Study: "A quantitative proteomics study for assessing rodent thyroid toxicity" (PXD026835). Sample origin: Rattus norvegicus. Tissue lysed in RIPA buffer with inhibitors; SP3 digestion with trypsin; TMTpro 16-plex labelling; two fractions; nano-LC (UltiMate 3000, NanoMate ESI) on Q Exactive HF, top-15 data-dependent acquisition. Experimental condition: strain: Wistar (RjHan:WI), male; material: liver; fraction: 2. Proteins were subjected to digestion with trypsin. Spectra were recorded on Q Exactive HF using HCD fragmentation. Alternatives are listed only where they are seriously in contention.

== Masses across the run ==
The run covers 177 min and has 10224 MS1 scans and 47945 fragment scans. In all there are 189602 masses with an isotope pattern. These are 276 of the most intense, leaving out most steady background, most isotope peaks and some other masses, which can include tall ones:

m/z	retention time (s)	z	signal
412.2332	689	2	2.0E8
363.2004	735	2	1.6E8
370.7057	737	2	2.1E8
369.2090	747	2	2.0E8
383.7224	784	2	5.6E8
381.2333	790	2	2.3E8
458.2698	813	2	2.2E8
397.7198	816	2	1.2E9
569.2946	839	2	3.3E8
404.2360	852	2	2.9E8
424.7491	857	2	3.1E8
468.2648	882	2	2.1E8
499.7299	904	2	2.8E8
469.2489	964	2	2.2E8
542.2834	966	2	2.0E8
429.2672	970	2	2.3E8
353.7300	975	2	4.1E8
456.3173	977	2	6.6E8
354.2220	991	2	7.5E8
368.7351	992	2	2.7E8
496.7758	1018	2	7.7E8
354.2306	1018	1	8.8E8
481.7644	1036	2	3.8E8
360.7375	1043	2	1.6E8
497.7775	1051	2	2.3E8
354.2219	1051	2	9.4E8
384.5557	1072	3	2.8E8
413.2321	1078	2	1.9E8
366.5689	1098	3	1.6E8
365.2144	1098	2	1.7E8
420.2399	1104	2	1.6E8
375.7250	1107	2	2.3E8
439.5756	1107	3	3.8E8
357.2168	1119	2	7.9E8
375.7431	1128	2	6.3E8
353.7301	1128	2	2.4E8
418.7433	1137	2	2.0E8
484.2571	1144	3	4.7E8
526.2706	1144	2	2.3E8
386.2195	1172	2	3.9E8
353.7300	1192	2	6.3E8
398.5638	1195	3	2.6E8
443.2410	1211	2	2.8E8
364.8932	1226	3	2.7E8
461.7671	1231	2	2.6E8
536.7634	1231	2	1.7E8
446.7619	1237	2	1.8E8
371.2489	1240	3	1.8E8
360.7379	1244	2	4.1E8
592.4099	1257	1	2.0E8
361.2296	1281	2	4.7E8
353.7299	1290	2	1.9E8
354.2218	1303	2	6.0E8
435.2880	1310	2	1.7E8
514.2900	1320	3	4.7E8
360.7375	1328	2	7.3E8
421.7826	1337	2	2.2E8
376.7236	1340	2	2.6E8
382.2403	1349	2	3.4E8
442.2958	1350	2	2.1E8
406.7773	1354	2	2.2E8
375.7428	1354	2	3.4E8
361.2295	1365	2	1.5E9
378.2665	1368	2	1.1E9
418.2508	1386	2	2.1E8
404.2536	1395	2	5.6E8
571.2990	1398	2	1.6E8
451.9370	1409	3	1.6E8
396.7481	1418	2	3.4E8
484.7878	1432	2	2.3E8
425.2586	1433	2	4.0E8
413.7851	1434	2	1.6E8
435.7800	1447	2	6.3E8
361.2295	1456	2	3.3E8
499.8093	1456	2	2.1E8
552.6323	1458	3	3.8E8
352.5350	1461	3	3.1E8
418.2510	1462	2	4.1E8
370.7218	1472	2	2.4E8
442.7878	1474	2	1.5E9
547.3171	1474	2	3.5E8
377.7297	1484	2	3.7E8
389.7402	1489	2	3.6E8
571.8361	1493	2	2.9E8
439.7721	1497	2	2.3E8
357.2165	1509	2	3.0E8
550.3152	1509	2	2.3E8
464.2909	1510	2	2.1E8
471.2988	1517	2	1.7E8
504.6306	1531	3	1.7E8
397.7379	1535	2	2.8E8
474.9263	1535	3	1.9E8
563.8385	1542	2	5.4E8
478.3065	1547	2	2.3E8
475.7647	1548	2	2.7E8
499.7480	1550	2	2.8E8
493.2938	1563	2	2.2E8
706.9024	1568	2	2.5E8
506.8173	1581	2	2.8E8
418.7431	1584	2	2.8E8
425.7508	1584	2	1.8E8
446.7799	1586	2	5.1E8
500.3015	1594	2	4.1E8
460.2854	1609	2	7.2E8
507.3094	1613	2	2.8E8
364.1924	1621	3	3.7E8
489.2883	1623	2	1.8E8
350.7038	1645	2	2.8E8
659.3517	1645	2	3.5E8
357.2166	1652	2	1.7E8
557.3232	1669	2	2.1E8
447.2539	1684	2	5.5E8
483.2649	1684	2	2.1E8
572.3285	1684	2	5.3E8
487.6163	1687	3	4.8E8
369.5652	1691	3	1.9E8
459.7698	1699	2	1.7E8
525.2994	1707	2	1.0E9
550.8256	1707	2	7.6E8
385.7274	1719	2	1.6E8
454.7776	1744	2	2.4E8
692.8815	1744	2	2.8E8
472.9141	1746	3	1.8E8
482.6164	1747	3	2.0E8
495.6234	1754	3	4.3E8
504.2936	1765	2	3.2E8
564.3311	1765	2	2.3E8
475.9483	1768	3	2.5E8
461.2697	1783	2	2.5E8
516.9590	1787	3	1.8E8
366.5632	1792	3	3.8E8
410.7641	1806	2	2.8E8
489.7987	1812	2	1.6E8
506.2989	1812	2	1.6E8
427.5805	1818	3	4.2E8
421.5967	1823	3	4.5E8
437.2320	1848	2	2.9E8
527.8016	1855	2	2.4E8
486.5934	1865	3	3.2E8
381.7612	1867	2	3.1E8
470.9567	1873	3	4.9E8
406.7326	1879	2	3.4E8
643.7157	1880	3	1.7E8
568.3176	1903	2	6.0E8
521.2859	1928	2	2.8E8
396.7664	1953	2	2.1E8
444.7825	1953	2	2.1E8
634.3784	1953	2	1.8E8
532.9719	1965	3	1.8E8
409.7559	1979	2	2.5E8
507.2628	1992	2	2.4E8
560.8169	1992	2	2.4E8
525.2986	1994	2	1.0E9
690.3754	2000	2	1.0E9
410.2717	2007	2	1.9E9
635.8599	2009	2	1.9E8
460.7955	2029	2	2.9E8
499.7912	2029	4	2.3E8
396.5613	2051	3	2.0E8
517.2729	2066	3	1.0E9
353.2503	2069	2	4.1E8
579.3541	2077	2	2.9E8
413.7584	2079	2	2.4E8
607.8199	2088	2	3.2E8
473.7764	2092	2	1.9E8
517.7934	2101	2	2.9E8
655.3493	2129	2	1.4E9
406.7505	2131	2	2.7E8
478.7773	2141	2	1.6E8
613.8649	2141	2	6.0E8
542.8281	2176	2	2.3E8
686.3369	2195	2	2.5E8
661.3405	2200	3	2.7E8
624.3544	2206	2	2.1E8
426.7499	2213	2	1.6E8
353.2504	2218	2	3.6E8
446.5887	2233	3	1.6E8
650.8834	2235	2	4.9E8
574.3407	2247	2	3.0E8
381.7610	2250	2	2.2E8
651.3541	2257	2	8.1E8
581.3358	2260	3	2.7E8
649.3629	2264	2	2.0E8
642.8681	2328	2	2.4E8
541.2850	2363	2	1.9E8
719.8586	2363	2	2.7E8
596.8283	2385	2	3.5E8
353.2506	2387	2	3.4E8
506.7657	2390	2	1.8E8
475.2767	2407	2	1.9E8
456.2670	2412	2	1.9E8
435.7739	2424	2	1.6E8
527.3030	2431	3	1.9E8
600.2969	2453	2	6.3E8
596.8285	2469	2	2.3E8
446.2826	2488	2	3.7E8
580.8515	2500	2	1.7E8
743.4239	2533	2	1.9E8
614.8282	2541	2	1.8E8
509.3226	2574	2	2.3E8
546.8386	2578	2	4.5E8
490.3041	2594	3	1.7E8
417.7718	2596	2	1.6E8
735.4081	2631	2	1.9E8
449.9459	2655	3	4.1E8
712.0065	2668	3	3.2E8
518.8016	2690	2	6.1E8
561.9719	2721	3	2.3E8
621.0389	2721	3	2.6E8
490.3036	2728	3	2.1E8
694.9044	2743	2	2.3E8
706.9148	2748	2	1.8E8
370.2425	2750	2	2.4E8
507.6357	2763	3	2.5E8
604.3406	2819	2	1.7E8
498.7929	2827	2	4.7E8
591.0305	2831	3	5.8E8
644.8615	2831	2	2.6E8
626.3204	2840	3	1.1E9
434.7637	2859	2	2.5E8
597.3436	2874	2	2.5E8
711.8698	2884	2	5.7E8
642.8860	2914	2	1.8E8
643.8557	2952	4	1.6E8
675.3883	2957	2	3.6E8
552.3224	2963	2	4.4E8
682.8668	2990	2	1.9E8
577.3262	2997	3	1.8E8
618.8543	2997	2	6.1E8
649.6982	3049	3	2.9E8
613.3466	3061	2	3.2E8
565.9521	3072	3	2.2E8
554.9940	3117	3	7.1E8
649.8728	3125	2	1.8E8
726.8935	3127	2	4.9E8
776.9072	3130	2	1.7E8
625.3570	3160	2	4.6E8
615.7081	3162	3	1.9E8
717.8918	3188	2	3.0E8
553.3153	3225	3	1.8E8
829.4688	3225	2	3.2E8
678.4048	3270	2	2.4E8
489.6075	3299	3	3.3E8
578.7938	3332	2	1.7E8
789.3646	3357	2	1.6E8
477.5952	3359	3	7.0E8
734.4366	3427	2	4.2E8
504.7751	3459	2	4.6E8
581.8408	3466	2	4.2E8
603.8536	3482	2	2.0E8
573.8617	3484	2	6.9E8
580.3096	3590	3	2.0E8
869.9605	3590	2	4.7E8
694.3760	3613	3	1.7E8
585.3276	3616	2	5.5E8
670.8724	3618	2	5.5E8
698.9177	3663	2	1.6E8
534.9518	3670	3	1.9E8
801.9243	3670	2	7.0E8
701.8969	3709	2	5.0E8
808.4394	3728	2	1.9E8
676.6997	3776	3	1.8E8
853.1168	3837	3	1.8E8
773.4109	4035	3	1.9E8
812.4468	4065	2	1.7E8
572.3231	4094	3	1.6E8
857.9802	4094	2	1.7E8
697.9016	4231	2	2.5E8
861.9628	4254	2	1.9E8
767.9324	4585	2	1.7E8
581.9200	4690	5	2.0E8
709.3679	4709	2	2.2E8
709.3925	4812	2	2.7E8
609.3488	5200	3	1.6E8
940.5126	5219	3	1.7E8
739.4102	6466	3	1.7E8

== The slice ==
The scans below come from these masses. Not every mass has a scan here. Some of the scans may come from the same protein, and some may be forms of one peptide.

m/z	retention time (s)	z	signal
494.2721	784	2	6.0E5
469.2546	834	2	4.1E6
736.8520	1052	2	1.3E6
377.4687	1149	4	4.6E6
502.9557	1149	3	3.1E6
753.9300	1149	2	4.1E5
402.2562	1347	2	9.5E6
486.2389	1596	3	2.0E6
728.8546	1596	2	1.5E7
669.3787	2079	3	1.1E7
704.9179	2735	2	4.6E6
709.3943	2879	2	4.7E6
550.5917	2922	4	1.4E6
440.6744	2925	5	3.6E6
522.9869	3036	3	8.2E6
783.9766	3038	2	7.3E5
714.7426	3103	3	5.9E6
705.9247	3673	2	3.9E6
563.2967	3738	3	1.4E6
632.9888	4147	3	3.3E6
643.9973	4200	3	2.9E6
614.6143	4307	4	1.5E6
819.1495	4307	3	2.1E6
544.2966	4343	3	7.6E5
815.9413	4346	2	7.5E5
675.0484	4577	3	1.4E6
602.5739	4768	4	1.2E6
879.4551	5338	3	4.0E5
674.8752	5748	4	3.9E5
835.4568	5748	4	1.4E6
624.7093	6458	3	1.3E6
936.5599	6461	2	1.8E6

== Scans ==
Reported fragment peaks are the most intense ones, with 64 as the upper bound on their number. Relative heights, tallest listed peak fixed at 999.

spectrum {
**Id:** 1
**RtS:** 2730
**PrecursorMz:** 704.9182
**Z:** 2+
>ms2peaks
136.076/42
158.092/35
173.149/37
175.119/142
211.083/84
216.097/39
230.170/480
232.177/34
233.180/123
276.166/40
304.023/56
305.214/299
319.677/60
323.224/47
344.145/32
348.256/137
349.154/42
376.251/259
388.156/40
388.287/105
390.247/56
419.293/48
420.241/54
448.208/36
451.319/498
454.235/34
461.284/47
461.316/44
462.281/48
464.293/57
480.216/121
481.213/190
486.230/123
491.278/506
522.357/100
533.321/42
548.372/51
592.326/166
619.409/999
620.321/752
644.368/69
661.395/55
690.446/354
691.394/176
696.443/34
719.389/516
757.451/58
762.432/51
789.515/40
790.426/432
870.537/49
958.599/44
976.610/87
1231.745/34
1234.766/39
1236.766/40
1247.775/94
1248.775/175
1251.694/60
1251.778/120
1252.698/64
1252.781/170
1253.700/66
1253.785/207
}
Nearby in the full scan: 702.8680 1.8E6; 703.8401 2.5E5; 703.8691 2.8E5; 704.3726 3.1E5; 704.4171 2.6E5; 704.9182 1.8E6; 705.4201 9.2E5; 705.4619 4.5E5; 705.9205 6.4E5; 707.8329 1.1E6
Assigned peaks: intact tag at 305.214, DEV internal at 344.145, a1 at 348.256, b1 at 376.251, y1 at 451.319, b2 at 491.278, y2 at 522.357, a3 at 592.326, y3 at 619.409, b3 at 620.321, y4 at 690.446, a4 at 691.394, b4 at 719.389, a5 at 762.432, y5 at 789.515, b5 at 790.426
Possible identities:
  [TMTpro]-ADEVAPAK[TMTpro] 99%
Source protein: ATP-citrate synthase (Acly, P16638)

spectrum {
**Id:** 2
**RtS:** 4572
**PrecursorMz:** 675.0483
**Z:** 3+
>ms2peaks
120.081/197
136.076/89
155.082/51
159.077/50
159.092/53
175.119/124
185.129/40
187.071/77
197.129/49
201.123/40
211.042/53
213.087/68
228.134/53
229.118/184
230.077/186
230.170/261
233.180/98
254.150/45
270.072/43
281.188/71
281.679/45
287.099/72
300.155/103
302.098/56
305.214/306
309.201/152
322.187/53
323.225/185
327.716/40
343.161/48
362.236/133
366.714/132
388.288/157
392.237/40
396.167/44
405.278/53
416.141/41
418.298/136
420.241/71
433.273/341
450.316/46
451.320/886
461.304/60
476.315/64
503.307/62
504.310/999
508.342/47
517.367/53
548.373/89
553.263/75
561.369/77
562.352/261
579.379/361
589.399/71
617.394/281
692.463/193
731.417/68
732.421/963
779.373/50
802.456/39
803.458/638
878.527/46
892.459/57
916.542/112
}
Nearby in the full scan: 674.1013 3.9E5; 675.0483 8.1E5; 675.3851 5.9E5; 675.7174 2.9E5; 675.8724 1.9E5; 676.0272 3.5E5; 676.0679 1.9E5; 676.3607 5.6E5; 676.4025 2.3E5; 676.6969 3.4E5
Assigned peaks: DA-CO internal at 159.077, AI internal at 185.129, DA internal at 187.071, ID-CO internal at 201.123, LN internal at 228.134, ID internal at 229.118, ND internal at 230.077, y2-NH3^2 at 281.679, NDG internal at 287.099, AID internal at 300.155, DGE internal at 302.098, intact tag at 305.214, LND internal at 343.161, b1 at 362.236, a2 at 405.278, NDGE internal at 416.141, b2 at 433.273, y1 at 451.320, a3 at 476.315, b3 at 504.310, y2-H2O at 561.369, y2-NH3 at 562.352, y2 at 579.379, a4 at 589.399, b4 at 617.394, y3 at 692.463, b5 at 732.421, b6 at 803.458, y5 at 878.527, b7 at 916.542
Possible identities:
  [TMTpro]-GAAIDALNDGELQK[TMTpro] 99%
Source protein: Hsc70-interacting protein (St13, P50503)

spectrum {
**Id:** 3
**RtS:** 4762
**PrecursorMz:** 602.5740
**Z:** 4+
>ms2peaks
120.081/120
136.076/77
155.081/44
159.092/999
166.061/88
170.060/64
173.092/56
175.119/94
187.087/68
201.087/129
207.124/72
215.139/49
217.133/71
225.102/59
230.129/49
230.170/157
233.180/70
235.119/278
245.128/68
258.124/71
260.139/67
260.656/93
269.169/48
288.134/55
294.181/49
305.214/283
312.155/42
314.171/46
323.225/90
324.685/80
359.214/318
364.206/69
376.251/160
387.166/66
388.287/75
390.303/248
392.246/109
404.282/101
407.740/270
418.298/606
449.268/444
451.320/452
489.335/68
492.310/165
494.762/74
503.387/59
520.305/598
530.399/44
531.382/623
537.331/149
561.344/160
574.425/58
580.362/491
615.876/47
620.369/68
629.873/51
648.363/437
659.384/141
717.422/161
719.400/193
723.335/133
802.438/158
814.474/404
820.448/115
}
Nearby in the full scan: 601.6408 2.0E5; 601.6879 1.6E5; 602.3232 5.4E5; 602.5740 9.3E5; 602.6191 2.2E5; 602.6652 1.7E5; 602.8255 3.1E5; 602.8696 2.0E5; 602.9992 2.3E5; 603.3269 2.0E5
Assigned peaks: AT-H2O internal at 155.081, imm. W at 159.092, AT internal at 173.092, AE internal at 201.087, PH-CO internal at 207.124, WA-CO internal at 230.129, PH internal at 235.119, WA internal at 258.124, TW-CO internal at 260.139, TW internal at 288.134, intact tag at 305.214, AEL internal at 314.171, y3^2 at 359.214, WAE internal at 387.166, b1 at 392.246, y4^2 at 407.740, b2 at 449.268, y1 at 451.320, a3 at 492.310, b3 at 520.305, y2 at 580.362, a4 at 620.369, b4 at 648.363, y3 at 717.422, b5 at 719.400, b6-H2O at 802.438, y4 at 814.474, b6 at 820.448
Possible identities:
  [TMTpro]-SGAQATWAELSWPHEK[TMTpro] as its M+1 isotope 99%
Source protein: Hemopexin (Hpx, P20059)

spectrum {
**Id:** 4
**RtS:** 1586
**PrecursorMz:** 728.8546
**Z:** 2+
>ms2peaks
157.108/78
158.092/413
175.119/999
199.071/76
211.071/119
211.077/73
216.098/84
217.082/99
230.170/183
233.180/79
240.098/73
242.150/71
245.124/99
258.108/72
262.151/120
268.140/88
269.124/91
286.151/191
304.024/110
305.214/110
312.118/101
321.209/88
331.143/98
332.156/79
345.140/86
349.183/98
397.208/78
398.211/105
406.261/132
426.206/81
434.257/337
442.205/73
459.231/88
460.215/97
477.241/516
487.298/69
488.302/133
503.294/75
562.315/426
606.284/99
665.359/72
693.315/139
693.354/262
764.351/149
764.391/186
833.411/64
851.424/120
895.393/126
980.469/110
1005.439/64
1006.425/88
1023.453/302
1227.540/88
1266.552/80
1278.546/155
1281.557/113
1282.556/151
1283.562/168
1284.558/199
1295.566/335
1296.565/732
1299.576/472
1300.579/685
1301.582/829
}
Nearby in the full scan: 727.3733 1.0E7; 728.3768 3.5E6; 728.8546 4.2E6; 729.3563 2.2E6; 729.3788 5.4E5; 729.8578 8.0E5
Assigned peaks: y1-H2O at 157.108, y1-NH3 at 158.092, y1 at 175.119, SE-H2O internal at 199.071, QS internal at 216.098, SE internal at 217.082, EQ-H2O internal at 240.098, y2-NH3 at 245.124, EQ internal at 258.108, y2 at 262.151, intact tag at 305.214, QMA internal at 331.143, y3-NH3 at 332.156, SEQ internal at 345.140, y3 at 349.183, a1 at 406.261, b1 at 434.257, y4-H2O at 459.231, y4-NH3 at 460.215, y4 at 477.241, b2 at 562.315, y5 at 606.284, a3 at 665.359, y6 at 693.315, b3 at 693.354, y7 at 764.351, b4 at 764.391, b5-H2O at 833.411, b5 at 851.424, y8 at 895.393, b6 at 980.469, y9-H2O at 1005.439, y9-NH3 at 1006.425, y9 at 1023.453
Possible identities:
  [TMTpro]-EQMASEQSSR 99%
Source protein: Saccharopine dehydrogenase-like oxidoreductase (Sccpdh, Q6AY30)

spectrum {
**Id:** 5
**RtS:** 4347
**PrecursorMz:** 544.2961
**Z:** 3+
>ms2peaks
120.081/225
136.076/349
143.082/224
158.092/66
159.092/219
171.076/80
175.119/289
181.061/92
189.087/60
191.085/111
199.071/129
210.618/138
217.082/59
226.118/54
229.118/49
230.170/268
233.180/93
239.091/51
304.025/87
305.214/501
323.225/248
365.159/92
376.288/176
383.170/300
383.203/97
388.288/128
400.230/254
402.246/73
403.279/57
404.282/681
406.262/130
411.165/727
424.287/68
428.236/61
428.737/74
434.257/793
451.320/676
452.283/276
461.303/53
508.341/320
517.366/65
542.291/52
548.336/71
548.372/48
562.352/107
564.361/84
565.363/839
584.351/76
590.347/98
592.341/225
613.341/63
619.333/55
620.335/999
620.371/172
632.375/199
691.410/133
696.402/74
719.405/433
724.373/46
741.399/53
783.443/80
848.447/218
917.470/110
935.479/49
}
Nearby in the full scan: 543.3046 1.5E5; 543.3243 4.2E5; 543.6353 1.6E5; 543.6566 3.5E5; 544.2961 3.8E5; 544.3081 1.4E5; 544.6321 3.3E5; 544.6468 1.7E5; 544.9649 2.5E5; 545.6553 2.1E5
Assigned peaks: imm. W at 159.092, ES-CO internal at 189.087, ES-H2O internal at 199.071, ES internal at 217.082, VE internal at 229.118, intact tag at 305.214, a1 at 406.262, b1 at 434.257, y1 at 451.320, y2 at 508.341, y3-NH3 at 548.336, y3 at 565.363, a2 at 592.341, b2 at 620.335, a3 at 691.410, y4 at 696.402, b3 at 719.405, b4 at 848.447, b5-H2O at 917.470, b5 at 935.479
Possible identities:
  [TMTpro]-EWVESMGGK[TMTpro] 99%
Source protein: Hsc70-interacting protein (St13, P50503)

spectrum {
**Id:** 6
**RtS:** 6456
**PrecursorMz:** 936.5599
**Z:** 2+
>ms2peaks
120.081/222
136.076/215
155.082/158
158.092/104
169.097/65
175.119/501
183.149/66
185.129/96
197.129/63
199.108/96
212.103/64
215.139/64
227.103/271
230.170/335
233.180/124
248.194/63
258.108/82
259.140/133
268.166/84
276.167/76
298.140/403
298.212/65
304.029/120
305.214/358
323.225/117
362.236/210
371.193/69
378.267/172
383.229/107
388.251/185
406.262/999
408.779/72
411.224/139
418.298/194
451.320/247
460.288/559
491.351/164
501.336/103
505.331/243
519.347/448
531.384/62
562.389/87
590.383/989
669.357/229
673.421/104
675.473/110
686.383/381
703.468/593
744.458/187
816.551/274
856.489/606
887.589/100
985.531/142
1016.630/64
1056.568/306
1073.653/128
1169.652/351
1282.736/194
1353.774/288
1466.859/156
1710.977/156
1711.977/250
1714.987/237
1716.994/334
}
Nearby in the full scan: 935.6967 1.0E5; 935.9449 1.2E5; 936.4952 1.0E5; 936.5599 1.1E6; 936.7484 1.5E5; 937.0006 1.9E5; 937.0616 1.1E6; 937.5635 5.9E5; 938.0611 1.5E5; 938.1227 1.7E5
Assigned peaks: y1-NH3 at 158.092, y1 at 175.119, IA internal at 185.129, LT-H2O internal at 197.129, PE-CO internal at 199.108, LT internal at 215.139, PE internal at 227.103, AEG internal at 258.108, y2-NH3 at 259.140, GIP internal at 268.166, y2 at 276.167, PEA internal at 298.140, IAI internal at 298.212, intact tag at 305.214, IAEG internal at 371.193, a1 at 378.267, b1 at 406.262, IPEA internal at 411.224, y4 at 460.288, a2 at 491.351, b2-H2O at 501.336, b2 at 519.347, a3 at 562.389, b3 at 590.383, y6-NH3 at 669.357, a4 at 675.473, y6 at 686.383, b4 at 703.468, b5 at 816.551, y8 at 856.489, b6 at 887.589, y9 at 985.531, b7 at 1016.630, y10 at 1056.568, b8 at 1073.653, y11 at 1169.652, y12 at 1282.736, y13 at 1353.774, y14 at 1466.859
Possible identities:
  [TMTpro]-TIAIIAEGIPEALTR 99%
Source protein: ATP-citrate synthase (Acly, P16638)

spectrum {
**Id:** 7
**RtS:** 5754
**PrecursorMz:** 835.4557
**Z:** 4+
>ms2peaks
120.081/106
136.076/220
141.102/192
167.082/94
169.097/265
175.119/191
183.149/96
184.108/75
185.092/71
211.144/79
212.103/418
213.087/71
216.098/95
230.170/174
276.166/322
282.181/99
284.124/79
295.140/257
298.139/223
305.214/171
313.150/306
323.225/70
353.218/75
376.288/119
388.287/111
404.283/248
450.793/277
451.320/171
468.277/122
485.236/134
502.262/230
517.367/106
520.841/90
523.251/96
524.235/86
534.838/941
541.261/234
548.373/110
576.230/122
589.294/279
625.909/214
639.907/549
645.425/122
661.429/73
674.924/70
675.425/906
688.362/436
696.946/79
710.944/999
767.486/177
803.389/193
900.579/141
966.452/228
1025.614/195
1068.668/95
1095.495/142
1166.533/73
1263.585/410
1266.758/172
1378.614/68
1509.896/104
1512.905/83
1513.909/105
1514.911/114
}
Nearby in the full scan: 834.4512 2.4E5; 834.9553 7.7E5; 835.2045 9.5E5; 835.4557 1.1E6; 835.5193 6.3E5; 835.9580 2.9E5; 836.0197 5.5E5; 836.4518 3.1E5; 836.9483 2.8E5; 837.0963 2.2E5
Assigned peaks: imm. Y at 136.076, PA-CO internal at 141.102, PS-H2O internal at 167.082, PA internal at 169.097, y1 at 175.119, PL-CO internal at 183.149, NP-CO internal at 184.108, PS internal at 185.092, PL internal at 211.144, NP internal at 212.103, y2 at 276.166, APL internal at 282.181, PAE internal at 298.139, intact tag at 305.214, APLA internal at 353.218, b2^2 at 450.793, b1 at 468.277, y4-NH3 at 485.236, y4 at 502.262, b4^2 at 534.838, PAEYD internal at 576.230, y5 at 589.294, b6^2 at 639.907, b7^2 at 675.425, y6 at 688.362, y7 at 803.389, b2 at 900.579, y8 at 966.452, b4 at 1068.668, y9 at 1095.495, y10 at 1166.533, y11 at 1263.585
Possible identities:
  [TMTpro]-YK[TMTpro]PAPLATLPSTLNPAEYDVSPETR 99%
Source protein: a variant or close relative of NADH dehydrogenase [ubiquinone] 1 beta subcomplex subunit 4 (Ndufb4, A0A8I5ZPY8)

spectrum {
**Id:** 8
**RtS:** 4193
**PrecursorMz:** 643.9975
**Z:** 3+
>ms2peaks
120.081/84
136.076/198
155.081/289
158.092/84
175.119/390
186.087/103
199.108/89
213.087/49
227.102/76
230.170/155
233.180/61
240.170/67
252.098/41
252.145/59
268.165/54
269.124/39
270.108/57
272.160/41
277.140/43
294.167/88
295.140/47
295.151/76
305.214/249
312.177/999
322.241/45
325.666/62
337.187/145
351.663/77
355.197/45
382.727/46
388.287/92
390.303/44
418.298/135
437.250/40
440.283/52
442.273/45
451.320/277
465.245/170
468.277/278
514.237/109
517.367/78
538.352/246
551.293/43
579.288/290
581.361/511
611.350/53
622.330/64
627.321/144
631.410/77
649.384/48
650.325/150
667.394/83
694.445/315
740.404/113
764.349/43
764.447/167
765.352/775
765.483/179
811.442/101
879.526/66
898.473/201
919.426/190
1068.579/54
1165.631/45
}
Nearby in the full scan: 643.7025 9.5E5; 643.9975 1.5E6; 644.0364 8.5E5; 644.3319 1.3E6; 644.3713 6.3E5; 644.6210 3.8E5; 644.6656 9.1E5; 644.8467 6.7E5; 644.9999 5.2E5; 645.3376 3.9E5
Assigned peaks: PG internal at 155.081, y1-NH3 at 158.092, y1 at 175.119, NA internal at 186.087, DP internal at 213.087, PGL internal at 268.165, DPG internal at 270.108, LSA internal at 272.160, y2-H2O at 294.167, y2-NH3 at 295.151, intact tag at 305.214, y2 at 312.177, PGLS internal at 355.197, a1 at 437.250, b1 at 465.245, y4 at 514.237, a2 at 551.293, b2 at 579.288, a3 at 622.330, y5 at 627.321, b3 at 650.325, y6 at 740.404, b4 at 765.352, y7 at 811.442, y8 at 898.473, b6 at 919.426, y10 at 1068.579, y11 at 1165.631
Possible identities:
  [TMTpro]-C[Carbamidomethyl]NADPGLSALLSDHR 99%
Source protein: Hemopexin (Hpx, P20059)

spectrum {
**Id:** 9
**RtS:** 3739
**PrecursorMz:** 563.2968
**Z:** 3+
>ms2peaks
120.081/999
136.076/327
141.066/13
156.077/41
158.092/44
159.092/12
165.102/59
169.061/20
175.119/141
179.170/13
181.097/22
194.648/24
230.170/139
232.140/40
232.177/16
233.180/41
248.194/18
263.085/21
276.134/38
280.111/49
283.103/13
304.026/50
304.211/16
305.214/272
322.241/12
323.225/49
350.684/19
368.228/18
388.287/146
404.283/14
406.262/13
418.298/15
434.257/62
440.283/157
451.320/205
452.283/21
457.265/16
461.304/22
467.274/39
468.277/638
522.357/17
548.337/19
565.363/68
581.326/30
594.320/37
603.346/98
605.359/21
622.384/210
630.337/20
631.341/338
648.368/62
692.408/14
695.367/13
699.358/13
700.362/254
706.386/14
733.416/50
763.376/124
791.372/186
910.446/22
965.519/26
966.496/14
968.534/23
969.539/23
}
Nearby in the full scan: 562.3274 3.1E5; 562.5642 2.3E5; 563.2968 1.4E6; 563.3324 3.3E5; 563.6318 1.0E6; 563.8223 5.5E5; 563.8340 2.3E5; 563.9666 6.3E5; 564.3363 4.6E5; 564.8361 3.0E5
Assigned peaks: imm. F at 120.081, imm. Y at 136.076, FQ internal at 276.134, intact tag at 305.214, a1 at 440.283, y1 at 451.320, b1 at 468.277, y2-NH3 at 548.337, y2 at 565.363, a2 at 603.346, y3-NH3 at 605.359, y3 at 622.384, b2 at 631.341, y4-NH3 at 733.416, a3 at 763.376, b3 at 791.372
Possible identities:
  [TMTpro]-YYC[Carbamidomethyl]FQGNK[TMTpro] 99%
Source protein: Hemopexin (Hpx, P20059)

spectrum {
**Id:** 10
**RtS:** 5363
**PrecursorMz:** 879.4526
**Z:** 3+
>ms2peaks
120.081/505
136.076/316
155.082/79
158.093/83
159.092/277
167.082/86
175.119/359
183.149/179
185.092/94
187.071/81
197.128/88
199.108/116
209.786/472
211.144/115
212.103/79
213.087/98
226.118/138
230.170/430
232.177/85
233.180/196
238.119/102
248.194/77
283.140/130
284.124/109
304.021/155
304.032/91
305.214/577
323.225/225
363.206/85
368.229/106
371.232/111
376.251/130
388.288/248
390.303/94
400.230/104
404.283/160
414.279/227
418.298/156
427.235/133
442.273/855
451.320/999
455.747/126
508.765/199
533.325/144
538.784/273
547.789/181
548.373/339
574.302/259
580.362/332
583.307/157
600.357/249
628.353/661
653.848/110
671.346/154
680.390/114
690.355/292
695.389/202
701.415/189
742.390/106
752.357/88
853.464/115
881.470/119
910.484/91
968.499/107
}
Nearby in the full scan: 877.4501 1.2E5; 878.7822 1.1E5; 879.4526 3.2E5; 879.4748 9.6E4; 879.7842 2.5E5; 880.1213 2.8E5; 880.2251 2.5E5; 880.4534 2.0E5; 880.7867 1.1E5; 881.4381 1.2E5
Assigned peaks: imm. F at 120.081, GP internal at 155.082, imm. W at 159.092, PS-H2O internal at 167.082, PS internal at 185.092, DA internal at 187.071, PQ internal at 226.118, PQG internal at 283.140, intact tag at 305.214, b3^2 at 363.206, a1 at 414.279, b4^2 at 427.235, b1 at 442.273, y1 at 451.320, b5^2 at 455.747, b7-H2O^2 at 538.784, b7^2 at 547.789, b8-H2O^2 at 574.302, y2 at 580.362, b8^2 at 583.307, a2 at 600.357, b2 at 628.353, b10^2 at 690.355, y3 at 695.389, b4 at 853.464, y4 at 881.470, b5 at 910.484, y5 at 968.499
Possible identities:
  [TMTpro]-HWPQGPSAVDAAFSWDEK[TMTpro] 99%
Source protein: Hemopexin (Hpx, P20059)

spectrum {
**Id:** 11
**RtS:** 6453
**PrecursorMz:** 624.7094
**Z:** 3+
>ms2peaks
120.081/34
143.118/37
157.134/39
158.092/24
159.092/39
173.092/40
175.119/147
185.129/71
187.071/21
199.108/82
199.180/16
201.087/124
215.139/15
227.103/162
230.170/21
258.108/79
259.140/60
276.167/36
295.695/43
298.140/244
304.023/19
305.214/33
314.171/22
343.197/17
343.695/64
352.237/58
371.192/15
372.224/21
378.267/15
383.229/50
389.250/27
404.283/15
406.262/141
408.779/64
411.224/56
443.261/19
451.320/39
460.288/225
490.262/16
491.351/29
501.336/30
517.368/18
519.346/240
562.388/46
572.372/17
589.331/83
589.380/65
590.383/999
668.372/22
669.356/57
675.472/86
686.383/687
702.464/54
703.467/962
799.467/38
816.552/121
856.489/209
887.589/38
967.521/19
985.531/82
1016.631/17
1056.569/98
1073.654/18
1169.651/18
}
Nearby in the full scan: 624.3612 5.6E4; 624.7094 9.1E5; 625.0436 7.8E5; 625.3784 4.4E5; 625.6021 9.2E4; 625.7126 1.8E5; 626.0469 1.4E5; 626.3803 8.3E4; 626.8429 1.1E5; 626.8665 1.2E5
The same neutral mass as scan 6, in a different charge state and at about the same time. The peaks in common include that scan's y1, y2, y4, y6, y8, y9, y10 and y11.
Assigned peaks: IA-CO internal at 157.134, y1-NH3 at 158.092, AE-CO internal at 173.092, y1 at 175.119, IA internal at 185.129, EG internal at 187.071, PE-CO internal at 199.108, AE internal at 201.087, LT internal at 215.139, PE internal at 227.103, AEG internal at 258.108, y2-NH3 at 259.140, y2 at 276.167, PEA internal at 298.140, intact tag at 305.214, IAE internal at 314.171, y6^2 at 343.695, IAEG internal at 371.192, y3-NH3 at 372.224, a1 at 378.267, y3 at 389.250, b1 at 406.262, IPEA internal at 411.224, y4-NH3 at 443.261, y4 at 460.288, a2 at 491.351, b2-H2O at 501.336, b2 at 519.346, a3 at 562.388, b3-H2O at 572.372, y5 at 589.331, b3 at 590.383, y6-H2O at 668.372, y6-NH3 at 669.356, a4 at 675.472, y6 at 686.383, b4 at 703.467, y7 at 799.467, b5 at 816.552, y8 at 856.489, b6 at 887.589, y9-H2O at 967.521, y9 at 985.531, b7 at 1016.631, y10 at 1056.569, b8 at 1073.654, y11 at 1169.651
Possible identities:
  [TMTpro]-TIAIIAEGIPEALTR 99%
Source protein: ATP-citrate synthase (Acly, P16638)

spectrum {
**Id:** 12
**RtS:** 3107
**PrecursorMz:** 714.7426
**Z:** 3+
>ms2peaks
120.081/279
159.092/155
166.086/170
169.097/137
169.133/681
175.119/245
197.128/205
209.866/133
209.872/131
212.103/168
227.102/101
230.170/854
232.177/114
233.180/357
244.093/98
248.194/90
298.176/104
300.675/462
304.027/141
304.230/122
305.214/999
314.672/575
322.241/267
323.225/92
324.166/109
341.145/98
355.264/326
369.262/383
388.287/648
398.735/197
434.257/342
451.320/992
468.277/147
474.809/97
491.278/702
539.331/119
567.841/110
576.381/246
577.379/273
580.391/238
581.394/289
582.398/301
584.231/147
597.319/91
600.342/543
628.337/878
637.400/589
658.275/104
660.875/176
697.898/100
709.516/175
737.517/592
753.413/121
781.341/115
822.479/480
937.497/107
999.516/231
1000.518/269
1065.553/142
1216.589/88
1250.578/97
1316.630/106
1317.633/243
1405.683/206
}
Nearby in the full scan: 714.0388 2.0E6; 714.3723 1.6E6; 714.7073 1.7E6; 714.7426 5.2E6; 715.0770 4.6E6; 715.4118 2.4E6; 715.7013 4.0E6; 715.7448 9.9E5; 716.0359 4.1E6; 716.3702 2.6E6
Assigned peaks: imm. W at 159.092, GAD internal at 244.093, intact tag at 305.214, PNE internal at 341.145, b1^2 at 369.262, y1 at 451.320, b3^2 at 474.809, b4^2 at 539.331, b5^2 at 567.841, PNEGAD internal at 584.231, y2 at 637.400, b7^2 at 660.875, a1 at 709.516, b1 at 737.517, b9^2 at 753.413, y4 at 822.479
Possible identities:
  [TMTpro]-K[TMTpro]PNEGADGQWK[TMTpro] 99%
Source protein: SERPINE1 mRNA-binding protein 1 (Serbp1, Q6AXS5)

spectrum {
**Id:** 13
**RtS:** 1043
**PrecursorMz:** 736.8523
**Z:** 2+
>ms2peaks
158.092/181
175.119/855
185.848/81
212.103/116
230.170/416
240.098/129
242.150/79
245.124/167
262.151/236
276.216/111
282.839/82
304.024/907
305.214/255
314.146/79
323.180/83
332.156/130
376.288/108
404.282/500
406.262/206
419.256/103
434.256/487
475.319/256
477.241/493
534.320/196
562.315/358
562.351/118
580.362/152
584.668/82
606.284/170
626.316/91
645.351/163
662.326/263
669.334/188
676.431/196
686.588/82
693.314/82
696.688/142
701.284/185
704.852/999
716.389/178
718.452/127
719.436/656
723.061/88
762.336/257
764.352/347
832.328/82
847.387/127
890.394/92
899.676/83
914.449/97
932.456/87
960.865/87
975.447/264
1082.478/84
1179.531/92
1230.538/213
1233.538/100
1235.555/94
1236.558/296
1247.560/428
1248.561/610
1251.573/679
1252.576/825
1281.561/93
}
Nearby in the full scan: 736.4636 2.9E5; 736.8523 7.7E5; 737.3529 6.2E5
Against scan 4, this peptide measures about 16.00 Da heavier. Recurring here: that scan's b1, b2, y1, y2, y4, y5, y6 and y7.
Assigned peaks: y1-NH3 at 158.092, y1 at 175.119, y2-NH3 at 245.124, y2 at 262.151, intact tag at 305.214, y3-NH3 at 332.156, a1 at 406.262, b1 at 434.256, y4 at 477.241, a2 at 534.320, b2 at 562.315, y5 at 606.284, b3-CH4SO at 645.351, y6 at 693.314, prec-CH4SO^2 at 704.852, b4-CH4SO at 716.389, y7 at 764.352, y8-CH4SO at 847.387, y9-CH4SO at 975.447, b9-NH3 at 1281.561
Possible identities:
  [TMTpro]-EQM[Oxidation]ASEQSSR 99%
Source protein: Saccharopine dehydrogenase-like oxidoreductase (Sccpdh, Q6AY30)

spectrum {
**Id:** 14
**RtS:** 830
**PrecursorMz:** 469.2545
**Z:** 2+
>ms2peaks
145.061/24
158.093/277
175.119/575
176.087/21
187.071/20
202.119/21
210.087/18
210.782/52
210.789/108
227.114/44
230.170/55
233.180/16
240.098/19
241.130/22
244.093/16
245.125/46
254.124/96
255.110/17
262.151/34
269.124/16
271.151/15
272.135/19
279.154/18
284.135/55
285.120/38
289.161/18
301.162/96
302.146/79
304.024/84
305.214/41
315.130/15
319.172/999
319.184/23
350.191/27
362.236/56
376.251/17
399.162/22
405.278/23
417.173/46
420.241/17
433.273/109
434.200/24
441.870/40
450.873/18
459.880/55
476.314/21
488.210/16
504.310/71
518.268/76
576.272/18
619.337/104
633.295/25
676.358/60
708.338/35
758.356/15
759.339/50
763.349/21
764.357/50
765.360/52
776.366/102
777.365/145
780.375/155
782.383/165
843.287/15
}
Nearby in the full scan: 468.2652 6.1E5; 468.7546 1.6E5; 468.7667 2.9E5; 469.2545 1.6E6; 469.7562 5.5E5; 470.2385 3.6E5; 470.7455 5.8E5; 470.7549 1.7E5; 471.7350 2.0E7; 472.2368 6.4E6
Assigned peaks: GS internal at 145.061, y1-NH3 at 158.093, y1 at 175.119, AD internal at 187.071, ADG internal at 244.093, y2-NH3 at 245.125, y2 at 262.151, y3-H2O at 301.162, y3-NH3 at 302.146, intact tag at 305.214, AADG internal at 315.130, y3 at 319.172, b1 at 362.236, a2 at 405.278, y4-NH3 at 417.173, b2 at 433.273, y4 at 434.200, a3 at 476.314, y5-NH3 at 488.210, b3 at 504.310, y6 at 576.272, b4 at 619.337, b5 at 676.358
Possible identities:
  [TMTpro]-GAADGSR 99%
Source protein: 5-hydroxymethyl-dUMP N-hydrolase (Dnph1, O35820)

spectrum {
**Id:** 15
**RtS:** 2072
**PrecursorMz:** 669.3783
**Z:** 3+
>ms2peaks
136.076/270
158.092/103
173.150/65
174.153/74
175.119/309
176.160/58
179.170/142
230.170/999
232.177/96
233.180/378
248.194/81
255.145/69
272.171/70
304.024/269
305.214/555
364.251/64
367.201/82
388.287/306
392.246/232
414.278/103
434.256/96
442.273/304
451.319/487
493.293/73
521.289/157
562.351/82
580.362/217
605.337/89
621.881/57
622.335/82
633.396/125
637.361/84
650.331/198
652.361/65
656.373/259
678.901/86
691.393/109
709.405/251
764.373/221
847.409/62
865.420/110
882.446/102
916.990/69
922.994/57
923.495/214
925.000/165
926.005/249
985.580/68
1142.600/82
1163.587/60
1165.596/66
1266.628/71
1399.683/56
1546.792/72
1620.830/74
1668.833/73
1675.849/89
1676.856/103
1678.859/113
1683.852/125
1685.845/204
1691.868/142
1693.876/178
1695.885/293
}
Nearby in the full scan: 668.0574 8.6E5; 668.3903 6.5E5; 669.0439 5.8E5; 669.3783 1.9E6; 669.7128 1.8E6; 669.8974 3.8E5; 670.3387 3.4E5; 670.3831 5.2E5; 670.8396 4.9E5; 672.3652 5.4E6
Assigned peaks: intact tag at 305.214, a1 at 364.251, b1 at 392.246, y1 at 451.319, a2 at 493.293, b2 at 521.289, y2-H2O at 562.351, y2 at 580.362, y5^2 at 621.881, a3 at 622.335, b3 at 650.331, y6^2 at 678.901, y3-H2O at 691.393, y3 at 709.405, b4 at 764.373, b5-H2O at 847.409, b5 at 865.420
Possible identities:
  [TMTpro]-SEENTK[TMTpro]EEK[TMTpro] 99%
Source protein: Hsc70-interacting protein (St13, P50503)

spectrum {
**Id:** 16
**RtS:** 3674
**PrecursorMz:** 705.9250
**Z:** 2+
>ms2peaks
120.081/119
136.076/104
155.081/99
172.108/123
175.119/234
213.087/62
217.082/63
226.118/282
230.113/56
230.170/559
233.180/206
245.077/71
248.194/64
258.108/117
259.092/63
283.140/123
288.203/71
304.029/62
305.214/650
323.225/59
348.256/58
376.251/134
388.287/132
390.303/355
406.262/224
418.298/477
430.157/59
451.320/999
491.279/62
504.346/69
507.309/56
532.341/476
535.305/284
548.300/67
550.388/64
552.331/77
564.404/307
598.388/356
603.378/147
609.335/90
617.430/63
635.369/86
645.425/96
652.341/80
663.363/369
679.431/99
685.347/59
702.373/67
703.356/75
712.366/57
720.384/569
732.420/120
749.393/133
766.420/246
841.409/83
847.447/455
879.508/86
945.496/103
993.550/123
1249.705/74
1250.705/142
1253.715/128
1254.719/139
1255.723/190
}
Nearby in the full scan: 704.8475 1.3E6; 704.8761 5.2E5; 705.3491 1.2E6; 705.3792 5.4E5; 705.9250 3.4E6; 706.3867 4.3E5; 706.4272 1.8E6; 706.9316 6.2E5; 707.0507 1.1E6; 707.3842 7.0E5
Assigned peaks: intact tag at 305.214, a1 at 390.303, b1 at 418.298, NAED internal at 430.157, y1 at 451.320, a2 at 504.346, b2 at 532.341, y2 at 564.404, b3 at 603.378, y3 at 679.431, b4 at 732.420, b5 at 847.447, y5 at 879.508, y6 at 993.550
Possible identities:
  [TMTpro]-LNAEDIK[TMTpro] 99%
Source protein: ATP-citrate synthase (Acly, P16638)

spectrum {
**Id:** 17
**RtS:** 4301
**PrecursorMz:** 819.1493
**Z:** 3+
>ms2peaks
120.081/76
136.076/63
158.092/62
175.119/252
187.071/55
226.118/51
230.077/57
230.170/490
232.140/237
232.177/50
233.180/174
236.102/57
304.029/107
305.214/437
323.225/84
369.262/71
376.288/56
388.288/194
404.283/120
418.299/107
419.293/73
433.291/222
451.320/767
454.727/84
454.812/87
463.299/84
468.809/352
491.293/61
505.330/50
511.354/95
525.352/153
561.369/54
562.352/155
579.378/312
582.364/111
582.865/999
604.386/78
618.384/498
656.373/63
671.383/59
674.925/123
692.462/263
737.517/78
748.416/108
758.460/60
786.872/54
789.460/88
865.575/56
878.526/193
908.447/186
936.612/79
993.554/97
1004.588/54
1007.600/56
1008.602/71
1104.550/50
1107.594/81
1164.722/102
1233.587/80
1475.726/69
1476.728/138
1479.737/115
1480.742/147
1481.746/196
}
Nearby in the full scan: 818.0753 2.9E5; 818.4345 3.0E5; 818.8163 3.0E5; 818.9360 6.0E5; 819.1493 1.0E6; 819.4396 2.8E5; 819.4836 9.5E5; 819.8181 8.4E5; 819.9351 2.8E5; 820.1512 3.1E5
Against scan 2, this peptide measures about 432.30 Da heavier. Recurring here: scan 2's y1, y2, y3 and y5. Moved by the same mass: that scan's b2 to 865.575 (b3 here), b3 to 936.612 (b4 here), b5 to 1164.722 (b6 here).
Assigned peaks: DA internal at 187.071, ND internal at 230.077, intact tag at 305.214, b1^2 at 369.262, b3^2 at 433.291, y1 at 451.320, b4^2 at 468.809, b5^2 at 525.352, y2-H2O at 561.369, y2-NH3 at 562.352, y2 at 579.378, b6^2 at 582.865, b7^2 at 618.384, b8^2 at 674.925, y3 at 692.462, b1 at 737.517, b10^2 at 789.460, b3 at 865.575, y5 at 878.526, b4 at 936.612, y6 at 993.554, y7 at 1107.594, b6 at 1164.722
Possible identities:
  [TMTpro]-K[TMTpro]GAAIDALNDGELQK[TMTpro] 99%
Source protein: Hsc70-interacting protein (St13, P50503)

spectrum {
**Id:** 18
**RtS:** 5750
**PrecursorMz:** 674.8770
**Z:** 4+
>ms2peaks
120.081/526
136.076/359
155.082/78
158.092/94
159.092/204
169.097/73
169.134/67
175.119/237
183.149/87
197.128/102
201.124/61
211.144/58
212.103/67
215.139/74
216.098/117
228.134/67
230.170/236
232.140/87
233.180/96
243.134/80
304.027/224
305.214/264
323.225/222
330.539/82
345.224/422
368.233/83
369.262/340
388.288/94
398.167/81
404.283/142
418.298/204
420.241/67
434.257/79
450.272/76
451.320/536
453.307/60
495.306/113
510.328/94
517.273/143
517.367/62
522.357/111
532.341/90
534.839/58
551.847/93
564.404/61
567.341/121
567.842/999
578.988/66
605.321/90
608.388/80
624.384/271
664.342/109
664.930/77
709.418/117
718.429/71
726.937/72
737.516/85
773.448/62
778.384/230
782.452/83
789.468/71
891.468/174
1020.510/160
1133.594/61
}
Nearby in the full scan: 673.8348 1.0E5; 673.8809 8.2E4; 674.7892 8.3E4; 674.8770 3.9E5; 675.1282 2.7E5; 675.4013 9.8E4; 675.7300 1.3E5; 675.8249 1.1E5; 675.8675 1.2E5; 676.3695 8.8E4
Assigned peaks: imm. F at 120.081, y1-NH3 at 158.092, PA internal at 169.097, y1 at 175.119, IT-H2O internal at 197.128, IT internal at 215.139, SQ internal at 216.098, IN internal at 228.134, y2 at 232.140, LE internal at 243.134, intact tag at 305.214, y3 at 345.224, b1^2 at 369.262, PAND internal at 398.167, b3^2 at 453.307, b4^2 at 510.328, y5 at 517.273, b5^2 at 567.842, b6^2 at 624.384, y6 at 664.342, b8-H2O^2 at 709.418, b8^2 at 718.429, b1 at 737.516, b9-H2O^2 at 773.448, y7 at 778.384, b9^2 at 782.452, y8 at 891.468, y9 at 1020.510, y10 at 1133.594
Possible identities:
  [TMTpro]-K[TMTpro]PANDITSQLEINFGDLGR 99%
Source protein: SERPINE1 mRNA-binding protein 1 (Serbp1, Q6AXS5)

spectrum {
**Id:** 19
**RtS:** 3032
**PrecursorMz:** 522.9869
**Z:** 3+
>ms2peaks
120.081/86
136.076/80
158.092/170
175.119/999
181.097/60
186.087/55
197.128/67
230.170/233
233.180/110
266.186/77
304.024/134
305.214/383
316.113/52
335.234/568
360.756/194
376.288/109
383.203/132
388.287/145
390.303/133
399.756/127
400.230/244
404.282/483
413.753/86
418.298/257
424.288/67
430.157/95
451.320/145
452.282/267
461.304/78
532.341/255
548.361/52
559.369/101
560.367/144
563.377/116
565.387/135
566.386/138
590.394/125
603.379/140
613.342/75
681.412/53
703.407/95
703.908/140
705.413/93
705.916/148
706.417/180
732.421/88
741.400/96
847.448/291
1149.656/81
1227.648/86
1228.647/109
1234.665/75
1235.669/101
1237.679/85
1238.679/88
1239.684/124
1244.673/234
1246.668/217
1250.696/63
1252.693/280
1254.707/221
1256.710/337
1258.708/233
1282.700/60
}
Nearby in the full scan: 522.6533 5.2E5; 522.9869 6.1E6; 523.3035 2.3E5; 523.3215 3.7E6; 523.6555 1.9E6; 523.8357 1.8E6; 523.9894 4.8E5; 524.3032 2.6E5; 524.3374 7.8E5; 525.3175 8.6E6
Compared with scan 16, this peptide measures about 156.10 Da heavier. Recurring here: that scan's b1, b2, b3, b4 and b5. Shifted by that mass: that scan's y6 to 1149.656 (y7 here).
Assigned peaks: y1-NH3 at 158.092, y1 at 175.119, intact tag at 305.214, AED internal at 316.113, y3^2 at 360.756, a1 at 390.303, b1 at 418.298, NAED internal at 430.157, b2 at 532.341, y2-NH3 at 590.394, b3 at 603.379, b4 at 732.421, b5 at 847.448, y7 at 1149.656
Possible identities:
  [TMTpro]-LNAEDIK[TMTpro]R 99%
Source protein: ATP-citrate synthase (Acly, P16638)

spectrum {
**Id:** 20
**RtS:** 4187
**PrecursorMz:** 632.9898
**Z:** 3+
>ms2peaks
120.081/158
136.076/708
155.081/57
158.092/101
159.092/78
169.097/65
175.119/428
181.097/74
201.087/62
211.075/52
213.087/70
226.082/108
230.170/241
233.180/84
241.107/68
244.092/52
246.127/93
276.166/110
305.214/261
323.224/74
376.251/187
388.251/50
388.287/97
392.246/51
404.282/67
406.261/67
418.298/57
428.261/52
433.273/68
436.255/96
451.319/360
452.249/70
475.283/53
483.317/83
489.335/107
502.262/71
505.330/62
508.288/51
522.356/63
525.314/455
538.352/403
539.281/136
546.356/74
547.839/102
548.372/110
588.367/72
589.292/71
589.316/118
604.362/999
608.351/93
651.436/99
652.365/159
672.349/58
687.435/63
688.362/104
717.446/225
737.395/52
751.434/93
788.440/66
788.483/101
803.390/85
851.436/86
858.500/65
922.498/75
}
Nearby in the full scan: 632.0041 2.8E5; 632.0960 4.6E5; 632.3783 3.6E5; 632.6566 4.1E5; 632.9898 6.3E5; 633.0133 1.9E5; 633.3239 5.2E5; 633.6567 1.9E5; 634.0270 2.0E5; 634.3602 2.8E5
Assigned peaks: imm. Y at 136.076, y1-NH3 at 158.092, y1 at 175.119, y2 at 276.166, intact tag at 305.214, b1 at 406.261, y4 at 502.262, y5 at 589.292, y6 at 688.362, y7 at 803.390
Possible identities:
  [TMTpro]-TLDPAEYDVSPETR 99%
Source protein: NADH dehydrogenase [ubiquinone] 1 beta subcomplex subunit 4 (Ndufb4, A0A8I5ZPY8)

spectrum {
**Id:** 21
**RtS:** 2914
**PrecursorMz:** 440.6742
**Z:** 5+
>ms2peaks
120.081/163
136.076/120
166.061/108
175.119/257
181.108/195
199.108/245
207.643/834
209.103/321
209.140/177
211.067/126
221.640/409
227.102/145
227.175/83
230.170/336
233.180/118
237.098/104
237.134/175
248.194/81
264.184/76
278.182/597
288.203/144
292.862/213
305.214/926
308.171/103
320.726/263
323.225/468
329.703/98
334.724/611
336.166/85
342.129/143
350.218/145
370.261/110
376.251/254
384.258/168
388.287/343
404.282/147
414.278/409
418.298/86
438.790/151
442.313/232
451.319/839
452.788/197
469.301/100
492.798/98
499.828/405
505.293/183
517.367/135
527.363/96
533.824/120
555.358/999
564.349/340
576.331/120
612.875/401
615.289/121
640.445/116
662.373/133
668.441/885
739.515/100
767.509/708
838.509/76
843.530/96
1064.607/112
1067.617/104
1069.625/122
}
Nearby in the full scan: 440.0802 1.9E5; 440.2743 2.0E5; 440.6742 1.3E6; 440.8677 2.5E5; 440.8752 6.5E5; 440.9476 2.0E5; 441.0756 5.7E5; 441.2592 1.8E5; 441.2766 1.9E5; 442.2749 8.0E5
Assigned peaks: HA-CO internal at 181.108, PE-CO internal at 199.108, HA internal at 209.103, VH-CO internal at 209.140, b1^2 at 221.640, PE internal at 227.102, LL internal at 227.175, VH internal at 237.134, b2^2 at 278.182, intact tag at 305.214, VHA internal at 308.171, b3^2 at 334.724, PED internal at 342.129, LVH internal at 350.218, b4^2 at 384.258, a1 at 414.278, y2^2 at 442.313, y1 at 451.319, b5^2 at 452.788, y3^2 at 499.828, a2 at 527.363, b2 at 555.358, y4^2 at 564.349, y5^2 at 612.875, a3 at 640.445, b3 at 668.441, a4 at 739.515, b4 at 767.509
Possible identities:
  [TMTpro]-HLLVHAPEDK[TMTpro]K[TMTpro] 99%
Source protein: ATP-citrate synthase (Acly, P16638)

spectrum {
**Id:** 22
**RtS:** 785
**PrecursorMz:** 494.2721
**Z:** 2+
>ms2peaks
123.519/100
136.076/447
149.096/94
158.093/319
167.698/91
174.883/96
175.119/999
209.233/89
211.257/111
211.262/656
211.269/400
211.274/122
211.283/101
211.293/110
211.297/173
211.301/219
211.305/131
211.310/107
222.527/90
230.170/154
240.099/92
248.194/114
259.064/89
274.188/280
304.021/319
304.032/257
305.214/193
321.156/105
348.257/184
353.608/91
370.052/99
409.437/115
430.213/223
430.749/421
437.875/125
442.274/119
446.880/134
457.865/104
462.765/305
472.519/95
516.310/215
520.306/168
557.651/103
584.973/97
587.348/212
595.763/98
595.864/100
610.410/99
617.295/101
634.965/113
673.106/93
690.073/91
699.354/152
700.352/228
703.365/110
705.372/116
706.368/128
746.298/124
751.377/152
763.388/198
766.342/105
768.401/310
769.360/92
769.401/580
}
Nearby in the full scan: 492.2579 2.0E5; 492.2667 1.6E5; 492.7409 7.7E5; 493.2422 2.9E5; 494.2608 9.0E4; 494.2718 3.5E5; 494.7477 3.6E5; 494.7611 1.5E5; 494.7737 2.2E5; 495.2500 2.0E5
Assigned peaks: no assignments
Possible identities: unassigned

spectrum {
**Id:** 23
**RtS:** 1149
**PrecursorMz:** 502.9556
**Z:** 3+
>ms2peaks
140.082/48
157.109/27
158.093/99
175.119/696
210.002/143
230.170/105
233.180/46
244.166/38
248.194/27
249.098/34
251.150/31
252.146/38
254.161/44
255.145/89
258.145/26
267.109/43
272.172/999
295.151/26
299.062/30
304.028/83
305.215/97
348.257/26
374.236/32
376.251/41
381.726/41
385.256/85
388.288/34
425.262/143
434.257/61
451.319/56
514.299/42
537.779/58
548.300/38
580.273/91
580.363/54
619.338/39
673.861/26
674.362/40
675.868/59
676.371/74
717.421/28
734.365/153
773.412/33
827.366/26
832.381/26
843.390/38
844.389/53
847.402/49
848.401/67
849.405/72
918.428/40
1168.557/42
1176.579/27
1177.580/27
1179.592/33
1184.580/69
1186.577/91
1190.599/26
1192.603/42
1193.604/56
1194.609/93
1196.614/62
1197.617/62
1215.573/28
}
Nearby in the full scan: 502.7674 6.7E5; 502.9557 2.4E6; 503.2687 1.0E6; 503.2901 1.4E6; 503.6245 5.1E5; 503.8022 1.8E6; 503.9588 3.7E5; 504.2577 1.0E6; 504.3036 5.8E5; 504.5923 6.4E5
Assigned peaks: intact tag at 305.215, a1 at 348.257, b1 at 376.251, y1 at 451.319, y2 at 580.363, y3 at 717.421, b4-NH3 at 773.412
Possible identities:
  [TMTpro]-AREEHEK[TMTpro] 90%
Source protein: Hsc70-interacting protein (St13, P50503)

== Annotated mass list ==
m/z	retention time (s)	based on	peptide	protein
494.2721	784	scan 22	unassigned	-
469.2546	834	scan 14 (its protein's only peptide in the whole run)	[TMTpro]-GAADGSR	Dnph1 (rests on one peptide)
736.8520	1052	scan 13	[TMTpro]-EQM[Oxidation]ASEQSSR	Sccpdh
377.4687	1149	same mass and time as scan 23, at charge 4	[TMTpro]-AREEHEK[TMTpro]	St13
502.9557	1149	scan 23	[TMTpro]-AREEHEK[TMTpro]	St13
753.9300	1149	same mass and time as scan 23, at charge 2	[TMTpro]-AREEHEK[TMTpro]	St13
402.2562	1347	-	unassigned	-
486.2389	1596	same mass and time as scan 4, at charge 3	[TMTpro]-EQMASEQSSR	Sccpdh
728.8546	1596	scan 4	[TMTpro]-EQMASEQSSR	Sccpdh
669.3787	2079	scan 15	[TMTpro]-SEENTK[TMTpro]EEK[TMTpro]	St13
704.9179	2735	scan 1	[TMTpro]-ADEVAPAK[TMTpro]	Acly
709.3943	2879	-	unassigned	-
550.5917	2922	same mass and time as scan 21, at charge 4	[TMTpro]-HLLVHAPEDK[TMTpro]K[TMTpro]	Acly
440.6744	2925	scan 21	[TMTpro]-HLLVHAPEDK[TMTpro]K[TMTpro]	Acly
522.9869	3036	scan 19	[TMTpro]-LNAEDIK[TMTpro]R	Acly
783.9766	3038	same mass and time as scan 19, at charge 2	[TMTpro]-LNAEDIK[TMTpro]R	Acly
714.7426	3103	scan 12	[TMTpro]-K[TMTpro]PNEGADGQWK[TMTpro]	Serbp1
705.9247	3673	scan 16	[TMTpro]-LNAEDIK[TMTpro]	Acly
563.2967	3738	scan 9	[TMTpro]-YYC[Carbamidomethyl]FQGNK[TMTpro]	Hpx
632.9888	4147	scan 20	[TMTpro]-TLDPAEYDVSPETR	Ndufb4
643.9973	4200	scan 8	[TMTpro]-C[Carbamidomethyl]NADPGLSALLSDHR	Hpx
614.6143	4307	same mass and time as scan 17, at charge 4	[TMTpro]-K[TMTpro]GAAIDALNDGELQK[TMTpro]	St13
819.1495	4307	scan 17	[TMTpro]-K[TMTpro]GAAIDALNDGELQK[TMTpro]	St13
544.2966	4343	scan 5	[TMTpro]-EWVESMGGK[TMTpro]	St13
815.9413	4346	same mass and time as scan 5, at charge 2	[TMTpro]-EWVESMGGK[TMTpro]	St13
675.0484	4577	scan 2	[TMTpro]-GAAIDALNDGELQK[TMTpro]	St13
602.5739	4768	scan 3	[TMTpro]-SGAQATWAELSWPHEK[TMTpro] as its M+1 isotope	Hpx
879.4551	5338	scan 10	[TMTpro]-HWPQGPSAVDAAFSWDEK[TMTpro]	Hpx
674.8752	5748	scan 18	[TMTpro]-K[TMTpro]PANDITSQLEINFGDLGR	Serbp1
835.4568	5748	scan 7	[TMTpro]-YK[TMTpro]PAPLATLPSTLNPAEYDVSPETR	a variant or close relative of Ndufb4
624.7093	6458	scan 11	[TMTpro]-TIAIIAEGIPEALTR	Acly
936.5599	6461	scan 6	[TMTpro]-TIAIIAEGIPEALTR	Acly

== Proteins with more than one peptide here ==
- Scans 1, 6, 11, 16, 19 and 21: 5 peptides of ATP-citrate synthase (Acly, P16638). These scans cover residues 160-178, 460-467 and 592-606 of its 1100 residues.
- Scans 2, 5, 15, 17 and 23: 5 peptides of Hsc70-interacting protein (St13, P50503). These scans cover residues 33-41, 51-59, 117-131 and 256-262 of its 368 residues.
- Scans 3, 8, 9 and 10: 4 peptides of Hemopexin (Hpx, P20059). These scans cover residues 197-204, 255-269, 298-315 and 385-400 of its 460 residues.
- Scans 7 and 20: 2 peptides of NADH dehydrogenase [ubiquinone] 1 beta subcomplex subunit 4 (Ndufb4, A0A8I5ZPY8) or of its close relatives.
- Scans 12 and 18: 2 peptides of SERPINE1 mRNA-binding protein 1 (Serbp1, Q6AXS5). These scans cover residues 309-319 and 345-363 of its 407 residues.